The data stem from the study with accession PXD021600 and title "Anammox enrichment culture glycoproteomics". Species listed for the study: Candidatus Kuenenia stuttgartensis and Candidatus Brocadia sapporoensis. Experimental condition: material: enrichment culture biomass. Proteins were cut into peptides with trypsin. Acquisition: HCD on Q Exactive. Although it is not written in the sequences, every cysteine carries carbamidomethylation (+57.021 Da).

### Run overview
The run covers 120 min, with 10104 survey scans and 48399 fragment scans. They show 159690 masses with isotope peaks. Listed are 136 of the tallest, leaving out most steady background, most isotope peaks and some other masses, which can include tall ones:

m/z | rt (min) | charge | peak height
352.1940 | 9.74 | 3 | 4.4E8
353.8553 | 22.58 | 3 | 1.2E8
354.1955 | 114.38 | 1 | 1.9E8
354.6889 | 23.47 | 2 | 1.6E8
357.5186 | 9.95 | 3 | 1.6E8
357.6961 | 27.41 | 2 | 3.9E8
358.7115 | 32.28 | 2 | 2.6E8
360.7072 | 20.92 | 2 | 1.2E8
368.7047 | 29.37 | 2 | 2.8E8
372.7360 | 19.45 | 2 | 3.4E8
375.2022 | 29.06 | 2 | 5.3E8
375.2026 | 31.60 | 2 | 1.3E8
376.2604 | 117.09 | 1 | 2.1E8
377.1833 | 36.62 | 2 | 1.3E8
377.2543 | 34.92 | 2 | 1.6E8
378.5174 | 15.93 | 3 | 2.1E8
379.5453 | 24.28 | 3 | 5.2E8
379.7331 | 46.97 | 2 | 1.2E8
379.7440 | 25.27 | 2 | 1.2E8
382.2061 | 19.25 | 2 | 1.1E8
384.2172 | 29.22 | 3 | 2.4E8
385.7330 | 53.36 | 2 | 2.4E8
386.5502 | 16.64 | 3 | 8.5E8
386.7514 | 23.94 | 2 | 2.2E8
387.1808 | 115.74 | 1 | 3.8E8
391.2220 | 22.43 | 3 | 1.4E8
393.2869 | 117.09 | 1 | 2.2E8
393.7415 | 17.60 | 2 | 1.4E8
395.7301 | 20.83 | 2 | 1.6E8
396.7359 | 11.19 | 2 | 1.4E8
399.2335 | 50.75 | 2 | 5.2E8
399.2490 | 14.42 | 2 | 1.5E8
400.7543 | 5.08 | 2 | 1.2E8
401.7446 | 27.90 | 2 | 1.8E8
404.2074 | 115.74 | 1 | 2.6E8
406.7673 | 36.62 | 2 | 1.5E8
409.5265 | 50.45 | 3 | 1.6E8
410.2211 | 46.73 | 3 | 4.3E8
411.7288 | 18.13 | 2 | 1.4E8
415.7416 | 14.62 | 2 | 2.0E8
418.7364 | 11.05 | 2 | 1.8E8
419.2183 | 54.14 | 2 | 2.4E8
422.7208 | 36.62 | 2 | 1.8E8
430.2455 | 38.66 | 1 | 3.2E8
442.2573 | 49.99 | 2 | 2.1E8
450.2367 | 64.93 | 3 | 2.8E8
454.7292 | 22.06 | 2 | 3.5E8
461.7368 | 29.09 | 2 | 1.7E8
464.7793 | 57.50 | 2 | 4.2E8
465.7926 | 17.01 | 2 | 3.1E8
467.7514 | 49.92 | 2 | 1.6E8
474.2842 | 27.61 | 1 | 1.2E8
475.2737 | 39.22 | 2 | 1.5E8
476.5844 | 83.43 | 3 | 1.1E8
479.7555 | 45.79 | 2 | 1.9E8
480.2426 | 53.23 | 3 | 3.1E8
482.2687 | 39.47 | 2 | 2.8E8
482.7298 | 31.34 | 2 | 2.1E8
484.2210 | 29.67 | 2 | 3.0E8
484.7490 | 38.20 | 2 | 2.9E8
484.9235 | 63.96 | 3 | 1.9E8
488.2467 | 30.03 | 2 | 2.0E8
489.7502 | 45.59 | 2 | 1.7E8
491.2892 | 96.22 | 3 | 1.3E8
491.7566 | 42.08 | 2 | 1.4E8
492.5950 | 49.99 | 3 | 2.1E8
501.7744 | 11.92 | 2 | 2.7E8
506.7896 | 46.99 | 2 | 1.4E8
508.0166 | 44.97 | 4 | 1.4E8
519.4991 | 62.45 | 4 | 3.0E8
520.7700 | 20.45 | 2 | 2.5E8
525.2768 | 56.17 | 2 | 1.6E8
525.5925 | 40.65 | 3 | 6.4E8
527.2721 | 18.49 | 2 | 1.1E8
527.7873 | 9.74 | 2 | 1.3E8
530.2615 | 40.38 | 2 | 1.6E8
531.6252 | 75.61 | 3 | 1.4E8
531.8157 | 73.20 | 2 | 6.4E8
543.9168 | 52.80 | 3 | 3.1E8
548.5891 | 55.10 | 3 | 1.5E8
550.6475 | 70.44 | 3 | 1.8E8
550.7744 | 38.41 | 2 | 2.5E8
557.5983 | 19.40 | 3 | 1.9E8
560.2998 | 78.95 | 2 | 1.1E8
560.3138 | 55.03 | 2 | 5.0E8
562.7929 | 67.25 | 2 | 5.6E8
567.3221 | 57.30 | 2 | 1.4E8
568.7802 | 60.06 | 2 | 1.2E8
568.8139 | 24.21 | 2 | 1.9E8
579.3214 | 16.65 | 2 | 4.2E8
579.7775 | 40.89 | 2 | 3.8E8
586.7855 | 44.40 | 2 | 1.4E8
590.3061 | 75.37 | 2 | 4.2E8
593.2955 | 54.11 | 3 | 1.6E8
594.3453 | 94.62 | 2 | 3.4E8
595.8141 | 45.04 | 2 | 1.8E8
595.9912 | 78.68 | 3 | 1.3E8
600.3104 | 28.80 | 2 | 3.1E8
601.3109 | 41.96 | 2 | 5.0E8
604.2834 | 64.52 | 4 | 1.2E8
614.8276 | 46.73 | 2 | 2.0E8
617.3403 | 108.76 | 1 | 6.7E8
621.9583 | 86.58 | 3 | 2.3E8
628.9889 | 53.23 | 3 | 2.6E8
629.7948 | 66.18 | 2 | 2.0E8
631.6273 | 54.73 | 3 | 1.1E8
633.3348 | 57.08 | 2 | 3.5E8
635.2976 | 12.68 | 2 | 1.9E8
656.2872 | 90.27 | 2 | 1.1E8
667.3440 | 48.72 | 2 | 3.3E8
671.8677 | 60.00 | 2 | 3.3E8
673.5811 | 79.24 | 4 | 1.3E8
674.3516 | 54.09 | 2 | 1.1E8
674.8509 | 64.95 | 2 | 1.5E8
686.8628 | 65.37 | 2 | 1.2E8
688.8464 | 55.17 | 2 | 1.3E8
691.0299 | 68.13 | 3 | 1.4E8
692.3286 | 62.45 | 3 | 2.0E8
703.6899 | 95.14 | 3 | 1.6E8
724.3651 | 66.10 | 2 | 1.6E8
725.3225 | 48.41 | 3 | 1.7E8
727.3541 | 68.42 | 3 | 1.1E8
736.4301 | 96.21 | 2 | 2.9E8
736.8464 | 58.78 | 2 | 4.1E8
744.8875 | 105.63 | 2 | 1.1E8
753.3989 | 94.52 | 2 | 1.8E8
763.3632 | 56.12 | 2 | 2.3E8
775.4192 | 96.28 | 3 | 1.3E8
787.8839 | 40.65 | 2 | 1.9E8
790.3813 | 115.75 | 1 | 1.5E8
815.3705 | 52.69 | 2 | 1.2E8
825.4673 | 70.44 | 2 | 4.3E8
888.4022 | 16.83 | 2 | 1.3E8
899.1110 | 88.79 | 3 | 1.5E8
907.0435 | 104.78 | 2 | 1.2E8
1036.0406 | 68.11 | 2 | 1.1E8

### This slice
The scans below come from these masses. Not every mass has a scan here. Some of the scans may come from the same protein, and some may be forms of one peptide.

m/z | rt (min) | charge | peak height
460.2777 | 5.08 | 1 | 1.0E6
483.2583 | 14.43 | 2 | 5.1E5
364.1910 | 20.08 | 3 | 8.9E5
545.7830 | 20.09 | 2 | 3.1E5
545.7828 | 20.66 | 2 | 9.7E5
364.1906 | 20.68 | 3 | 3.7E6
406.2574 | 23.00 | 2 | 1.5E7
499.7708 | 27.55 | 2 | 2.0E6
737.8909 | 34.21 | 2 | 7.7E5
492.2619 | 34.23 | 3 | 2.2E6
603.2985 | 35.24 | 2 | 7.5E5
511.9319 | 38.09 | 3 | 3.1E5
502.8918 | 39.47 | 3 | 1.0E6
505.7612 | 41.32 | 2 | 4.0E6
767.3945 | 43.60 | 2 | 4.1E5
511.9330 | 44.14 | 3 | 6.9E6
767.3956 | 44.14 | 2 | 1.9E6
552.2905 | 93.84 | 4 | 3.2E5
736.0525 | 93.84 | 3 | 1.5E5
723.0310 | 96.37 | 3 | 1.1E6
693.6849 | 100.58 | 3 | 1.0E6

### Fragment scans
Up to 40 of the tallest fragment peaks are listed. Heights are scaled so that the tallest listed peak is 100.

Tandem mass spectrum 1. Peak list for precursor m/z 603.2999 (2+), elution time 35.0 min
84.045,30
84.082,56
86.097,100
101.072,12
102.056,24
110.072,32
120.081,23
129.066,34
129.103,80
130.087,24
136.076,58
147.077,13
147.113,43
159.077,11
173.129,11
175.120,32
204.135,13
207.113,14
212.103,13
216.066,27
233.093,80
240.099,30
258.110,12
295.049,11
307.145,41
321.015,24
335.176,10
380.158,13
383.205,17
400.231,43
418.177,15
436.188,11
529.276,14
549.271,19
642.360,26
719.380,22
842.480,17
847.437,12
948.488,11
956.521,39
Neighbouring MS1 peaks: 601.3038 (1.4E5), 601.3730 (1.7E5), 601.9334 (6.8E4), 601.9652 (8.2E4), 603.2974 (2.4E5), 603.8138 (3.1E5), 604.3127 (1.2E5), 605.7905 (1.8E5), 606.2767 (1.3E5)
Ranking:
* EQTGAGILECK [confident, 99%]
Source protein: Elongation factor Ts (tsf, Q1Q2J4, Kuenenia stuttgartiensis)
Fragment annotation:
  84.045 Imm-E-H2O
  84.082 Imm-K-NH3
  86.097 Imm-L/I
  101.072 Imm-Q
  102.056 a1
  129.103 y1-H2O
  130.087 y1-NH3
  147.113 y1
  240.099 b2-H2O
  258.110 b2
  307.145 y2
  418.177 y3-H2O
  436.188 y3
  549.271 y4
  719.380 y6
  847.437 y8
  948.488 y9

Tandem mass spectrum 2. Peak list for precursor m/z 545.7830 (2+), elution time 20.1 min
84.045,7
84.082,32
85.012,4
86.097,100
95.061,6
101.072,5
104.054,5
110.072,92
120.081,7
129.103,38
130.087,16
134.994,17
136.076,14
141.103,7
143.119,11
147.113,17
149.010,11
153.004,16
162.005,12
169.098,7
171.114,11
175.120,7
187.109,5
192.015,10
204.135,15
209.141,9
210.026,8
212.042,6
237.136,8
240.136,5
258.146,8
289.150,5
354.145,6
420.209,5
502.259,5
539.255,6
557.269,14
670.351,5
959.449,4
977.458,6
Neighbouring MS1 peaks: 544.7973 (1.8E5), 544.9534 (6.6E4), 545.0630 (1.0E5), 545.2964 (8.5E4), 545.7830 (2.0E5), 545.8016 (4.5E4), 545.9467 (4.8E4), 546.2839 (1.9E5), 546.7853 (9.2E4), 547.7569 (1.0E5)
Ranking:
* IGSYIHTN[Deamidated]GK [confident, 98%]
Source protein: Elongation factor Ts (tsf, Q1Q2J4, Kuenenia stuttgartiensis)
Fragment annotation:
  84.082 Imm-K-NH3
  86.097 Imm-L/I
  110.072 Imm-H
  129.103 y1-H2O
  130.087 y1-NH3
  136.076 Imm-Y
  143.119 a2
  147.113 y1
  171.114 b2
  187.109 y2-NH3
  204.135 y2
  240.136 b3-H2O
  258.146 b3
  354.145 int HTN[Deamidated]
  420.209 y4
  539.255 y5-H2O
  557.269 y5
  670.351 y6
  959.449 y9-H2O
  977.458 y9

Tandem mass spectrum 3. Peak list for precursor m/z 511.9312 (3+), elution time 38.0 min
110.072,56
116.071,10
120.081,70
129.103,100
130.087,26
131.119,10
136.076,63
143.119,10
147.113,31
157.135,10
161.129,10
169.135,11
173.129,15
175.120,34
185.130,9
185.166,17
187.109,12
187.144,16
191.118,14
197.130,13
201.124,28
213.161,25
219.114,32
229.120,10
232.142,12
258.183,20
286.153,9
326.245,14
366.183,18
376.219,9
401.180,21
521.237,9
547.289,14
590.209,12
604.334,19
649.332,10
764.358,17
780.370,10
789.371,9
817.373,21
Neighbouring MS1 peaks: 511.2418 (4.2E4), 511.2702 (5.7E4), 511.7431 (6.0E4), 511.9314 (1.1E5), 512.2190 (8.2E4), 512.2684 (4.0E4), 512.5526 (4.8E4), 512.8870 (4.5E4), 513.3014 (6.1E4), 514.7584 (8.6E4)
Ranking:
* REDISSEIVETQK [probable, 90%]
Source protein: Elongation factor Ts (tsf, Q1Q2J4, Kuenenia stuttgartiensis)
Fragment annotation:
  129.103 y1-H2O
  130.087 y1-NH3
  147.113 y1
  286.153 b2
  376.219 y3
  401.180 b3
  604.334 y5
  817.373 b7

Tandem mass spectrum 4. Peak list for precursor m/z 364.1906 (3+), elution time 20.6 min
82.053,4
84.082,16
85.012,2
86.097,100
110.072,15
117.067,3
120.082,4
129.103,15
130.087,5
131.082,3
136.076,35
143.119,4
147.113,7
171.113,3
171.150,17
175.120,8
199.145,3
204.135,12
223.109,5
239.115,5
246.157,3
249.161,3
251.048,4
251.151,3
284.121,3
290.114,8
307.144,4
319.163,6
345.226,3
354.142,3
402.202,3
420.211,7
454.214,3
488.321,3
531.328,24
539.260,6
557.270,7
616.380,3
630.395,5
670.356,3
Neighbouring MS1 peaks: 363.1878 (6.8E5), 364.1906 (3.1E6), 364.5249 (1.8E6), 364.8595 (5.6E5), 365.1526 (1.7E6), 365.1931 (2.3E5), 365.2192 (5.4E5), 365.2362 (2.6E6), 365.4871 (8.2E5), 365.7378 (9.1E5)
The same neutral mass as scan 2, at another charge. Shared peaks include that scan's b2, y1, y2, y4, y5 and y6.
Ranking:
* IGSYIHTN[Deamidated]GK [confident, 99%]
Source protein: Elongation factor Ts (tsf, Q1Q2J4, Kuenenia stuttgartiensis)
Fragment annotation:
  84.082 Imm-K-NH3
  86.097 Imm-L/I
  110.072 Imm-H
  129.103 y1-H2O
  130.087 y1-NH3
  136.076 Imm-Y
  143.119 a2
  147.113 y1
  171.113 b2
  204.135 y2
  239.115 int HT
  251.151 int IH
  319.163 y3
  354.142 int HTN[Deamidated]
  402.202 y4-H2O
  420.211 y4
  539.260 y5-H2O
  557.270 y5
  670.356 y6

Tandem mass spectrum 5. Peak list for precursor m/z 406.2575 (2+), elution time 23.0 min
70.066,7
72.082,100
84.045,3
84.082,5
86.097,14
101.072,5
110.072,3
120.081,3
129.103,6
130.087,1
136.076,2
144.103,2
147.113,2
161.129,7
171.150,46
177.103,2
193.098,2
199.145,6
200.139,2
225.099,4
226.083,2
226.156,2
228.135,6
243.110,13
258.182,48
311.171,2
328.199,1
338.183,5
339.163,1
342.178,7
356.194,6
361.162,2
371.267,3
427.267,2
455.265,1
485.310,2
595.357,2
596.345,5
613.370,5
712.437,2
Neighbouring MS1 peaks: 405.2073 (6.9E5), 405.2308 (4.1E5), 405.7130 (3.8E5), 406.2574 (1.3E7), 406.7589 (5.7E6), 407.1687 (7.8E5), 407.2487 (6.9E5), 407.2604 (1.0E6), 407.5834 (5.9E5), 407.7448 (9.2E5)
Ranking:
* LVNQLPK [unlikely, 25%]
Source protein: Polyprenyl synthetase (BIY37_08025, A0A1V6LZE7, Candidatus Brocadia), if the peptide is right
Fragment annotation:
  70.066 Imm-P
  72.082 Imm-V
  84.045 Imm-Q-NH3
  84.082 Imm-K-NH3
  86.097 Imm-L/I
  101.072 Imm-Q
  129.103 y1-H2O
  130.087 y1-NH3
  147.113 y1
  226.156 y2-H2O
  342.178 int VNQ
  356.194 int NQL
  427.267 a4
  455.265 b4
  485.310 y4

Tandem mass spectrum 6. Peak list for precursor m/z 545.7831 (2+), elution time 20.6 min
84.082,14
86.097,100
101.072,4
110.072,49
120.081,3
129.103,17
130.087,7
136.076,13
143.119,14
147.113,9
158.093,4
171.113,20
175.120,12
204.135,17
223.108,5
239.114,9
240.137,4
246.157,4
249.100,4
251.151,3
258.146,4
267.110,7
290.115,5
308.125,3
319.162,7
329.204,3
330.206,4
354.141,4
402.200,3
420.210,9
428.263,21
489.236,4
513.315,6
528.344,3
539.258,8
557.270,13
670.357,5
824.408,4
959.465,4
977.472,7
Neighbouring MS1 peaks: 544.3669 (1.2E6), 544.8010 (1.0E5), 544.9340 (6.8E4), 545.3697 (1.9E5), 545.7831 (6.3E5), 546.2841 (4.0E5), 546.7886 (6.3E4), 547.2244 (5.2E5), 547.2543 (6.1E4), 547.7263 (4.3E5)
The same precursor as scan 2. Shared peaks include scan 2's b2, b3, y1, y2, y4, y5, y6 and y9.
Ranking:
* IGSYIHTN[Deamidated]GK [confident, 99%]
Source protein: Elongation factor Ts (tsf, Q1Q2J4, Kuenenia stuttgartiensis)
Fragment annotation:
  84.082 Imm-K-NH3
  86.097 Imm-L/I
  110.072 Imm-H
  129.103 y1-H2O
  130.087 y1-NH3
  136.076 Imm-Y
  143.119 a2
  147.113 y1
  171.113 b2
  204.135 y2
  239.114 int HT
  240.137 b3-H2O
  251.151 int IH
  258.146 b3
  290.115 int GSY-H2O
  308.125 int GSY
  319.162 y3
  354.141 int HTN[Deamidated]
  402.200 y4-H2O
  420.210 y4
  489.236 y9++
  539.258 y5-H2O
  557.270 y5
  670.357 y6
  959.465 y9-H2O
  977.472 y9

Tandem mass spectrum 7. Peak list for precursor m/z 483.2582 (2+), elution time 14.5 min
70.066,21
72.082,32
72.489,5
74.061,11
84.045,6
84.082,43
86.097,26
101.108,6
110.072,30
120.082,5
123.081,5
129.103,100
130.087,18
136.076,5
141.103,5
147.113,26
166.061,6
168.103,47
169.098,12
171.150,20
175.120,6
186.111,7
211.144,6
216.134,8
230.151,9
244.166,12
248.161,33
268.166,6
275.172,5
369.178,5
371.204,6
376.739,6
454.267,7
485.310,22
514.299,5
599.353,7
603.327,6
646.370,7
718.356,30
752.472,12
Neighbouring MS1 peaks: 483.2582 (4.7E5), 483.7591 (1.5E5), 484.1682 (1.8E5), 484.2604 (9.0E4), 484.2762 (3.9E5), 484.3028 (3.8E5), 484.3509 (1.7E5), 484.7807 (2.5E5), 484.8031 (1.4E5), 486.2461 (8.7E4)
Ranking:
* RGFIEDTK [probable, 90%]
Source protein: Elongation factor Ts (tsf, Q1Q2J4, Kuenenia stuttgartiensis)
Fragment annotation:
  74.061 Imm-T
  84.045 Imm-E-H2O
  84.082 Imm-K-NH3
  86.097 Imm-L/I
  101.108 Imm-K
  120.082 Imm-F
  129.103 y1-H2O
  130.087 y1-NH3
  147.113 y1
  230.151 y2-H2O
  248.161 y2
  603.327 b5
  718.356 b6

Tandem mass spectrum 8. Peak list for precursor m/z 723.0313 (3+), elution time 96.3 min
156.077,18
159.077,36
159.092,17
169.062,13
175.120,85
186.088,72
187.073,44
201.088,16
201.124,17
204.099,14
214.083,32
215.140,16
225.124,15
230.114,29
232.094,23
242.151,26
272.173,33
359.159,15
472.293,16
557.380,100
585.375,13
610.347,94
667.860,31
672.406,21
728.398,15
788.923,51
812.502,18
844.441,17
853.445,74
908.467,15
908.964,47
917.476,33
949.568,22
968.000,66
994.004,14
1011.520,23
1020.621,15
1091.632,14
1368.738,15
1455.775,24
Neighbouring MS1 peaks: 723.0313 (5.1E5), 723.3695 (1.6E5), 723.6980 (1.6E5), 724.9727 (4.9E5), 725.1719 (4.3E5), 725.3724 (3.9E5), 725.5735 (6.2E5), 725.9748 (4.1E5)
Ranking: unassigned

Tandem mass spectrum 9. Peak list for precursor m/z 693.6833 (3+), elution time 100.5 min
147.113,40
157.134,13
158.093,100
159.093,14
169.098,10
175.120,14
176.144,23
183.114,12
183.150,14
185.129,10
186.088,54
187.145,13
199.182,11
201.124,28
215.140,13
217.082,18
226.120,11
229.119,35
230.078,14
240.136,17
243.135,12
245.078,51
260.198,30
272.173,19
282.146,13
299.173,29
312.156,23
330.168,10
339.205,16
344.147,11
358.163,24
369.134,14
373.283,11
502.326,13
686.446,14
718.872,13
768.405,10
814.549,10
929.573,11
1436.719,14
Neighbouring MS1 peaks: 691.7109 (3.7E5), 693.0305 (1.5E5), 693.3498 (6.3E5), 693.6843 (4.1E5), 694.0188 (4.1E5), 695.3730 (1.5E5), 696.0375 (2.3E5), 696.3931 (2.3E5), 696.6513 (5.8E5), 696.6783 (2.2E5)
Ranking:
* NALDEVNDDYDKALEIIK selected as M+1 [confident, 99%]
Source protein: Elongation factor Ts (tsf, Q1Q2J4, Kuenenia stuttgartiensis)
Fragment annotation:
  147.113 y1
  157.134 int AL-CO
  158.093 a2
  185.129 int AL
  186.088 b2
  187.145 y3++
  201.124 int LD-CO
  215.140 int LE-CO
  217.082 int DE-CO
  229.119 int LD
  230.078 int ND
  243.135 int LE
  245.078 int DE
  260.198 y2
  282.146 b3-NH3
  299.173 b3
  344.147 int DEV
  358.163 int LDE
  373.283 y3
  502.326 y4
  686.446 y6
  718.872 y12++
  768.405 y13++
  814.549 y7
  929.573 y8

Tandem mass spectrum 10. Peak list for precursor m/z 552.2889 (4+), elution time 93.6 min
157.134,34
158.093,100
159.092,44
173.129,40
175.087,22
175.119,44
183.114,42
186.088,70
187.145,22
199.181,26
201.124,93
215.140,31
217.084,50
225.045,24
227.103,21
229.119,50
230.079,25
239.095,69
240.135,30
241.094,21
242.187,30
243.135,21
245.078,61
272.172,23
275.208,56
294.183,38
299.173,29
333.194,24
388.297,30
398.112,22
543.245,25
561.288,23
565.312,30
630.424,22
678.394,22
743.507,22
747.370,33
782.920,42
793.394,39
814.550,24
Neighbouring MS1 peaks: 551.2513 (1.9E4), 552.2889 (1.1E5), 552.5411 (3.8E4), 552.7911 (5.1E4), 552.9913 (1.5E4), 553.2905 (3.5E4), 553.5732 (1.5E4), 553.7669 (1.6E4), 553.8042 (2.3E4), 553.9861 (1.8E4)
Ranking:
* NALDEVNDDYDKALEIIKK [confident, 99%]
Source protein: Elongation factor Ts (tsf, Q1Q2J4, Kuenenia stuttgartiensis)
Fragment annotation:
  158.093 a2
  186.088 b2
  275.208 y2
  299.173 b3
  388.297 y3
  543.245 b5
  630.424 y5
  743.507 y6
  782.920 y13++
  814.550 y7

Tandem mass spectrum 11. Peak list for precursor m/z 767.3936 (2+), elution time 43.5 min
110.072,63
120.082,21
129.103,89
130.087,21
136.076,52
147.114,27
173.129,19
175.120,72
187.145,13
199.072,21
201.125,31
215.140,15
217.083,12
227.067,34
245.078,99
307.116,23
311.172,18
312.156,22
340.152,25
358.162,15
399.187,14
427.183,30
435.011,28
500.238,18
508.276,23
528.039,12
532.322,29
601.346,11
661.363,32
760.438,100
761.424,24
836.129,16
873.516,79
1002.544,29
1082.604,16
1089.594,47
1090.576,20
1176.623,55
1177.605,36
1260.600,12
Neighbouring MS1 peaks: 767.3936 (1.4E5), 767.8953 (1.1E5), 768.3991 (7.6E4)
Ranking:
* EDISSEIVETQKR [confident, 99%]
Source protein: Elongation factor Ts (tsf, Q1Q2J4, Kuenenia stuttgartiensis)
Fragment annotation:
  173.129 int IS-CO
  175.120 y1
  201.125 int IS
  217.083 a2
  227.067 b2-H2O
  245.078 b2
  340.152 b3-H2O
  358.162 b3
  427.183 b4-H2O
  532.322 y4
  661.363 y5
  760.438 y6
  873.516 y7
  1089.594 y9
  1176.623 y10

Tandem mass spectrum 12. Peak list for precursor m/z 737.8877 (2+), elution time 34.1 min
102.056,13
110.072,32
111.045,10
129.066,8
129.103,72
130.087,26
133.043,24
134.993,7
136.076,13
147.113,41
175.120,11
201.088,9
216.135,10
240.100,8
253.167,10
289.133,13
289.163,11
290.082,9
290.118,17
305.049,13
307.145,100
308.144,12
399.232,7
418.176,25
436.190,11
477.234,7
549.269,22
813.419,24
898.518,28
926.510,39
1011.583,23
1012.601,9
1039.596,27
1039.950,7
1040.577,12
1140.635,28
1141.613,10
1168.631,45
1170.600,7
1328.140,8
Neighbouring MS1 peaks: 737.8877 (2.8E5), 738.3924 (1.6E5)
Against scan 1, the neutral mass is about 269.18 Da heavier. Shared peaks include that scan's y1, y2, y3 and y4.
Ranking:
* LREQTGAGILECK [probable, 90%]
Source protein: Elongation factor Ts (tsf, Q1Q2J4, Kuenenia stuttgartiensis)
Fragment annotation:
  102.056 Imm-E
  129.066 int GA
  129.103 y1-H2O
  130.087 y1-NH3
  133.043 Imm-C(cam)
  147.113 y1
  253.167 b2-NH3
  289.133 y2-H2O
  290.082 int EC
  290.118 y2-NH3
  307.145 y2
  399.232 b3
  418.176 y3-H2O
  436.190 y3
  549.269 y4
  813.419 b8
  898.518 a9
  926.510 b9
  1039.596 b10
  1140.635 a11
  1168.631 b11

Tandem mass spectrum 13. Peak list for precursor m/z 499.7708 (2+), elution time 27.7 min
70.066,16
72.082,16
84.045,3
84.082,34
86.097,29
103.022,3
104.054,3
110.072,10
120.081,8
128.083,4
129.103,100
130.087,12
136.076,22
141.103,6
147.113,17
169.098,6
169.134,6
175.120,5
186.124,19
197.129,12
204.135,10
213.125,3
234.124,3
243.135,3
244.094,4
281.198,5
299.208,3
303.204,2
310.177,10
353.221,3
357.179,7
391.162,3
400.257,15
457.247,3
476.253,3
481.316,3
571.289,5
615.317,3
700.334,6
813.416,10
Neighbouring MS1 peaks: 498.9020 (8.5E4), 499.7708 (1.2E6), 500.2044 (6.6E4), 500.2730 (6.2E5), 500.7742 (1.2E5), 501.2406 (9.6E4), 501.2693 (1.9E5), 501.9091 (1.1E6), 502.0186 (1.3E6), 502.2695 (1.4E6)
Ranking:
* GKLENFYK [confident, 99%]
Source protein: Elongation factor Ts (tsf, Q1Q2J4, Kuenenia stuttgartiensis)
Fragment annotation:
  84.045 Imm-E-H2O
  84.082 Imm-K-NH3
  86.097 Imm-L/I
  120.081 Imm-F
  129.103 y1-H2O
  130.087 y1-NH3
  136.076 Imm-Y
  147.113 y1
  169.098 b2-NH3
  186.124 b2
  281.198 b3-H2O
  299.208 b3
  310.177 y2
  357.179 int LEN
  391.162 int ENF
  457.247 y3
  571.289 y4
  700.334 y5
  813.416 y6

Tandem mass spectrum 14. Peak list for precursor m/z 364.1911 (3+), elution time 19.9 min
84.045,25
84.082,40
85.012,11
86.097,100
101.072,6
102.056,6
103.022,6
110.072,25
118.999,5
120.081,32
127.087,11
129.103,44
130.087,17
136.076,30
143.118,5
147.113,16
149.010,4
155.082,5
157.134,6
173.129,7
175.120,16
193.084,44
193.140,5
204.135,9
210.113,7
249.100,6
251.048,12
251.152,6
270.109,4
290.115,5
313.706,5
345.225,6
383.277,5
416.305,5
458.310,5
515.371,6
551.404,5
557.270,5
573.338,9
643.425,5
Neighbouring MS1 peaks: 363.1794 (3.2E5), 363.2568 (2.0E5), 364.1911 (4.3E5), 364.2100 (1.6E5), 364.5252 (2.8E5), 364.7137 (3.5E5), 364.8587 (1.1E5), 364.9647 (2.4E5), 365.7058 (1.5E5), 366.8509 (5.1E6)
Ranking:
* IGSYIHTN[Deamidated]GK [possible, 45%]
Source protein: Elongation factor Ts (tsf, Q1Q2J4, Kuenenia stuttgartiensis), if the peptide is right
Fragment annotation:
  84.082 Imm-K-NH3
  86.097 Imm-L/I
  110.072 Imm-H
  129.103 y1-H2O
  130.087 y1-NH3
  136.076 Imm-Y
  143.118 a2
  147.113 y1
  204.135 y2
  557.270 y5

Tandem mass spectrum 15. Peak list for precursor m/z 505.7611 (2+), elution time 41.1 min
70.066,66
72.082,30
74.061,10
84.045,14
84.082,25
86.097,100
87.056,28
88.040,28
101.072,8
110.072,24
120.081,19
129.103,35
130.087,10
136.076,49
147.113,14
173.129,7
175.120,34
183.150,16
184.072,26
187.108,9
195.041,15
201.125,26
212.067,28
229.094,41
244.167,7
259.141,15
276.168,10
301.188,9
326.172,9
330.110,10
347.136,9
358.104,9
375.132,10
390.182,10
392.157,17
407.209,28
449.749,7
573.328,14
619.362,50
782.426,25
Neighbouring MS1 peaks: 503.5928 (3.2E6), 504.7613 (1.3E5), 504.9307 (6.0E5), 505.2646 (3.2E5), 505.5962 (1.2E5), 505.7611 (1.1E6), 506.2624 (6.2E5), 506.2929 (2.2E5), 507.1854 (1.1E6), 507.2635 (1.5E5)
Ranking:
* NNYLVMTR [confident, 99%]
Source protein: Lipocalin-like domain-containing protein (KsCSTR_01900, Q1PUW4, Kuenenia stuttgartiensis)
Fragment annotation:
  72.082 Imm-V
  74.061 Imm-T
  86.097 Imm-L/I
  87.056 a1
  136.076 Imm-Y
  175.120 y1
  212.067 b2-NH3
  229.094 b2
  259.141 y2-NH3
  276.168 y2
  375.132 b3-NH3
  390.182 y3-NH3
  392.157 b3
  407.209 y3
  619.362 y5
  782.426 y6

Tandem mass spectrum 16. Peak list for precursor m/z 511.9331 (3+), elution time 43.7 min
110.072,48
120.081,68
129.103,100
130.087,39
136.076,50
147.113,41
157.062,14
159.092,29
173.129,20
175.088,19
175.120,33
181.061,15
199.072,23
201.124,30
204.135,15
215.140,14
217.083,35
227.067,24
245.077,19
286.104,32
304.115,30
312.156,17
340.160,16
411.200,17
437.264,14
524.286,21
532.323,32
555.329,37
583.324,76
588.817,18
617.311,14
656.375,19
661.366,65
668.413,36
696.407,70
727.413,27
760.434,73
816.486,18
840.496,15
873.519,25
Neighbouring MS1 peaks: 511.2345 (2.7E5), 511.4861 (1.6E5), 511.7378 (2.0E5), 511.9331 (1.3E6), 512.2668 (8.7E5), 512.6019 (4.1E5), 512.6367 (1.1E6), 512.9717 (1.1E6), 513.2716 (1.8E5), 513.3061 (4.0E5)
Same neutral mass as scan 11, at another charge and at about the same time. Recurring here: that scan's b2, y1, y4, y5, y6 and y7.
Ranking:
* EDISSEIVETQKR [confident, 99%]
Source protein: Elongation factor Ts (tsf, Q1Q2J4, Kuenenia stuttgartiensis)
Fragment annotation:
  175.120 y1
  217.083 a2
  227.067 b2-H2O
  245.077 b2
  286.104 int SSE-H2O
  304.115 int SSE
  437.264 y7++
  532.323 y4
  588.817 y10++
  661.366 y5
  760.434 y6
  873.519 y7
Probably mixed in: ERPSLIIATTHIGK, 3+, precursor 512.64. Ions: y1 147.113, y2 204.135, y5 555.329, b5 583.324, y6 656.375, b6 696.407, y7 727.413, y8 840.496

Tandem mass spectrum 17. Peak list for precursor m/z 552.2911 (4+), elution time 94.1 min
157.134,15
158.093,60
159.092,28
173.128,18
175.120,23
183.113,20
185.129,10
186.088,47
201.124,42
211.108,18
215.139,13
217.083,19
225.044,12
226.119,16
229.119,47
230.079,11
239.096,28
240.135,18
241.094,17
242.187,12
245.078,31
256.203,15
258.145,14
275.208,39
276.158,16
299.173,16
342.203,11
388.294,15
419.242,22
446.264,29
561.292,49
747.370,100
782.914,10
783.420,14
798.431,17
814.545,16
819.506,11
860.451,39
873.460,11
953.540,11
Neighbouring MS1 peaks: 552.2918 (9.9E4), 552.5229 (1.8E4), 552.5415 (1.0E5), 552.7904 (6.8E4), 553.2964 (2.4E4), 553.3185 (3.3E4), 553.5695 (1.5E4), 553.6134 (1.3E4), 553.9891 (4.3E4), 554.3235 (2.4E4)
The same precursor as scan 10 and at about the same time. Recurring here: scan 10's b2, b3, y2, y3, y7 and y13++.
Ranking:
* NALDEVNDDYDKALEIIKK [probable, 90%]
Source protein: Elongation factor Ts (tsf, Q1Q2J4, Kuenenia stuttgartiensis)
Fragment annotation:
  158.093 a2
  186.088 b2
  275.208 y2
  299.173 b3
  388.294 y3
  782.914 y13++
  783.420 y13++ isotope
  814.545 y7

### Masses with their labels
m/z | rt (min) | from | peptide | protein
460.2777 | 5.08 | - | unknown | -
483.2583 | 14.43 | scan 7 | RGFIEDTK | tsf
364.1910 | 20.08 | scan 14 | IGSYIHTN[Deamidated]GK (only a guess) | tsf, if the peptide is right
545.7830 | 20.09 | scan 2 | IGSYIHTN[Deamidated]GK | tsf
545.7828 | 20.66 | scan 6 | IGSYIHTN[Deamidated]GK | tsf
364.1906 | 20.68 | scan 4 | IGSYIHTN[Deamidated]GK | tsf
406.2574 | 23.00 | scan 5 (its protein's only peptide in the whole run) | LVNQLPK (only a guess) | Polyprenyl synthetase (A0A1V6LZE7), if the peptide is right (rests on one peptide)
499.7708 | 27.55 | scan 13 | GKLENFYK | tsf
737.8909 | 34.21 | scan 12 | LREQTGAGILECK | tsf
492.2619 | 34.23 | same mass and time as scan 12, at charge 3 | LREQTGAGILECK | tsf
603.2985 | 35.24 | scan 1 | EQTGAGILECK | tsf
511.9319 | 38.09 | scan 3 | REDISSEIVETQK | tsf
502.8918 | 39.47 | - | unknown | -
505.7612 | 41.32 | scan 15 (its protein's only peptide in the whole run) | NNYLVMTR | Lipocalin-like domain-containing protein (Q1PUW4) (rests on one peptide)
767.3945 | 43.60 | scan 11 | EDISSEIVETQKR | tsf
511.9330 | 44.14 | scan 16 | EDISSEIVETQKR | tsf
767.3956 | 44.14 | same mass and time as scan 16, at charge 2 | EDISSEIVETQKR | tsf
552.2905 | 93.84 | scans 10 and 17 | NALDEVNDDYDKALEIIKK | tsf
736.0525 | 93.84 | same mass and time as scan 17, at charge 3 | NALDEVNDDYDKALEIIKK | tsf
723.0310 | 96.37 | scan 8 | unknown | -
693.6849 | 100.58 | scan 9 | NALDEVNDDYDKALEIIK selected as M+1 | tsf

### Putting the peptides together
- Scans 1, 2, 3, 4, 6, 7, 9, 10, 11, 12, 13, 16 and 17: 9 peptides of Elongation factor Ts (tsf, Q1Q2J4, Kuenenia stuttgartiensis). These scans cover residues 10-41, 60-69, 110-130 and 143-150 of its 195 residues. Scan 14 may belong here too.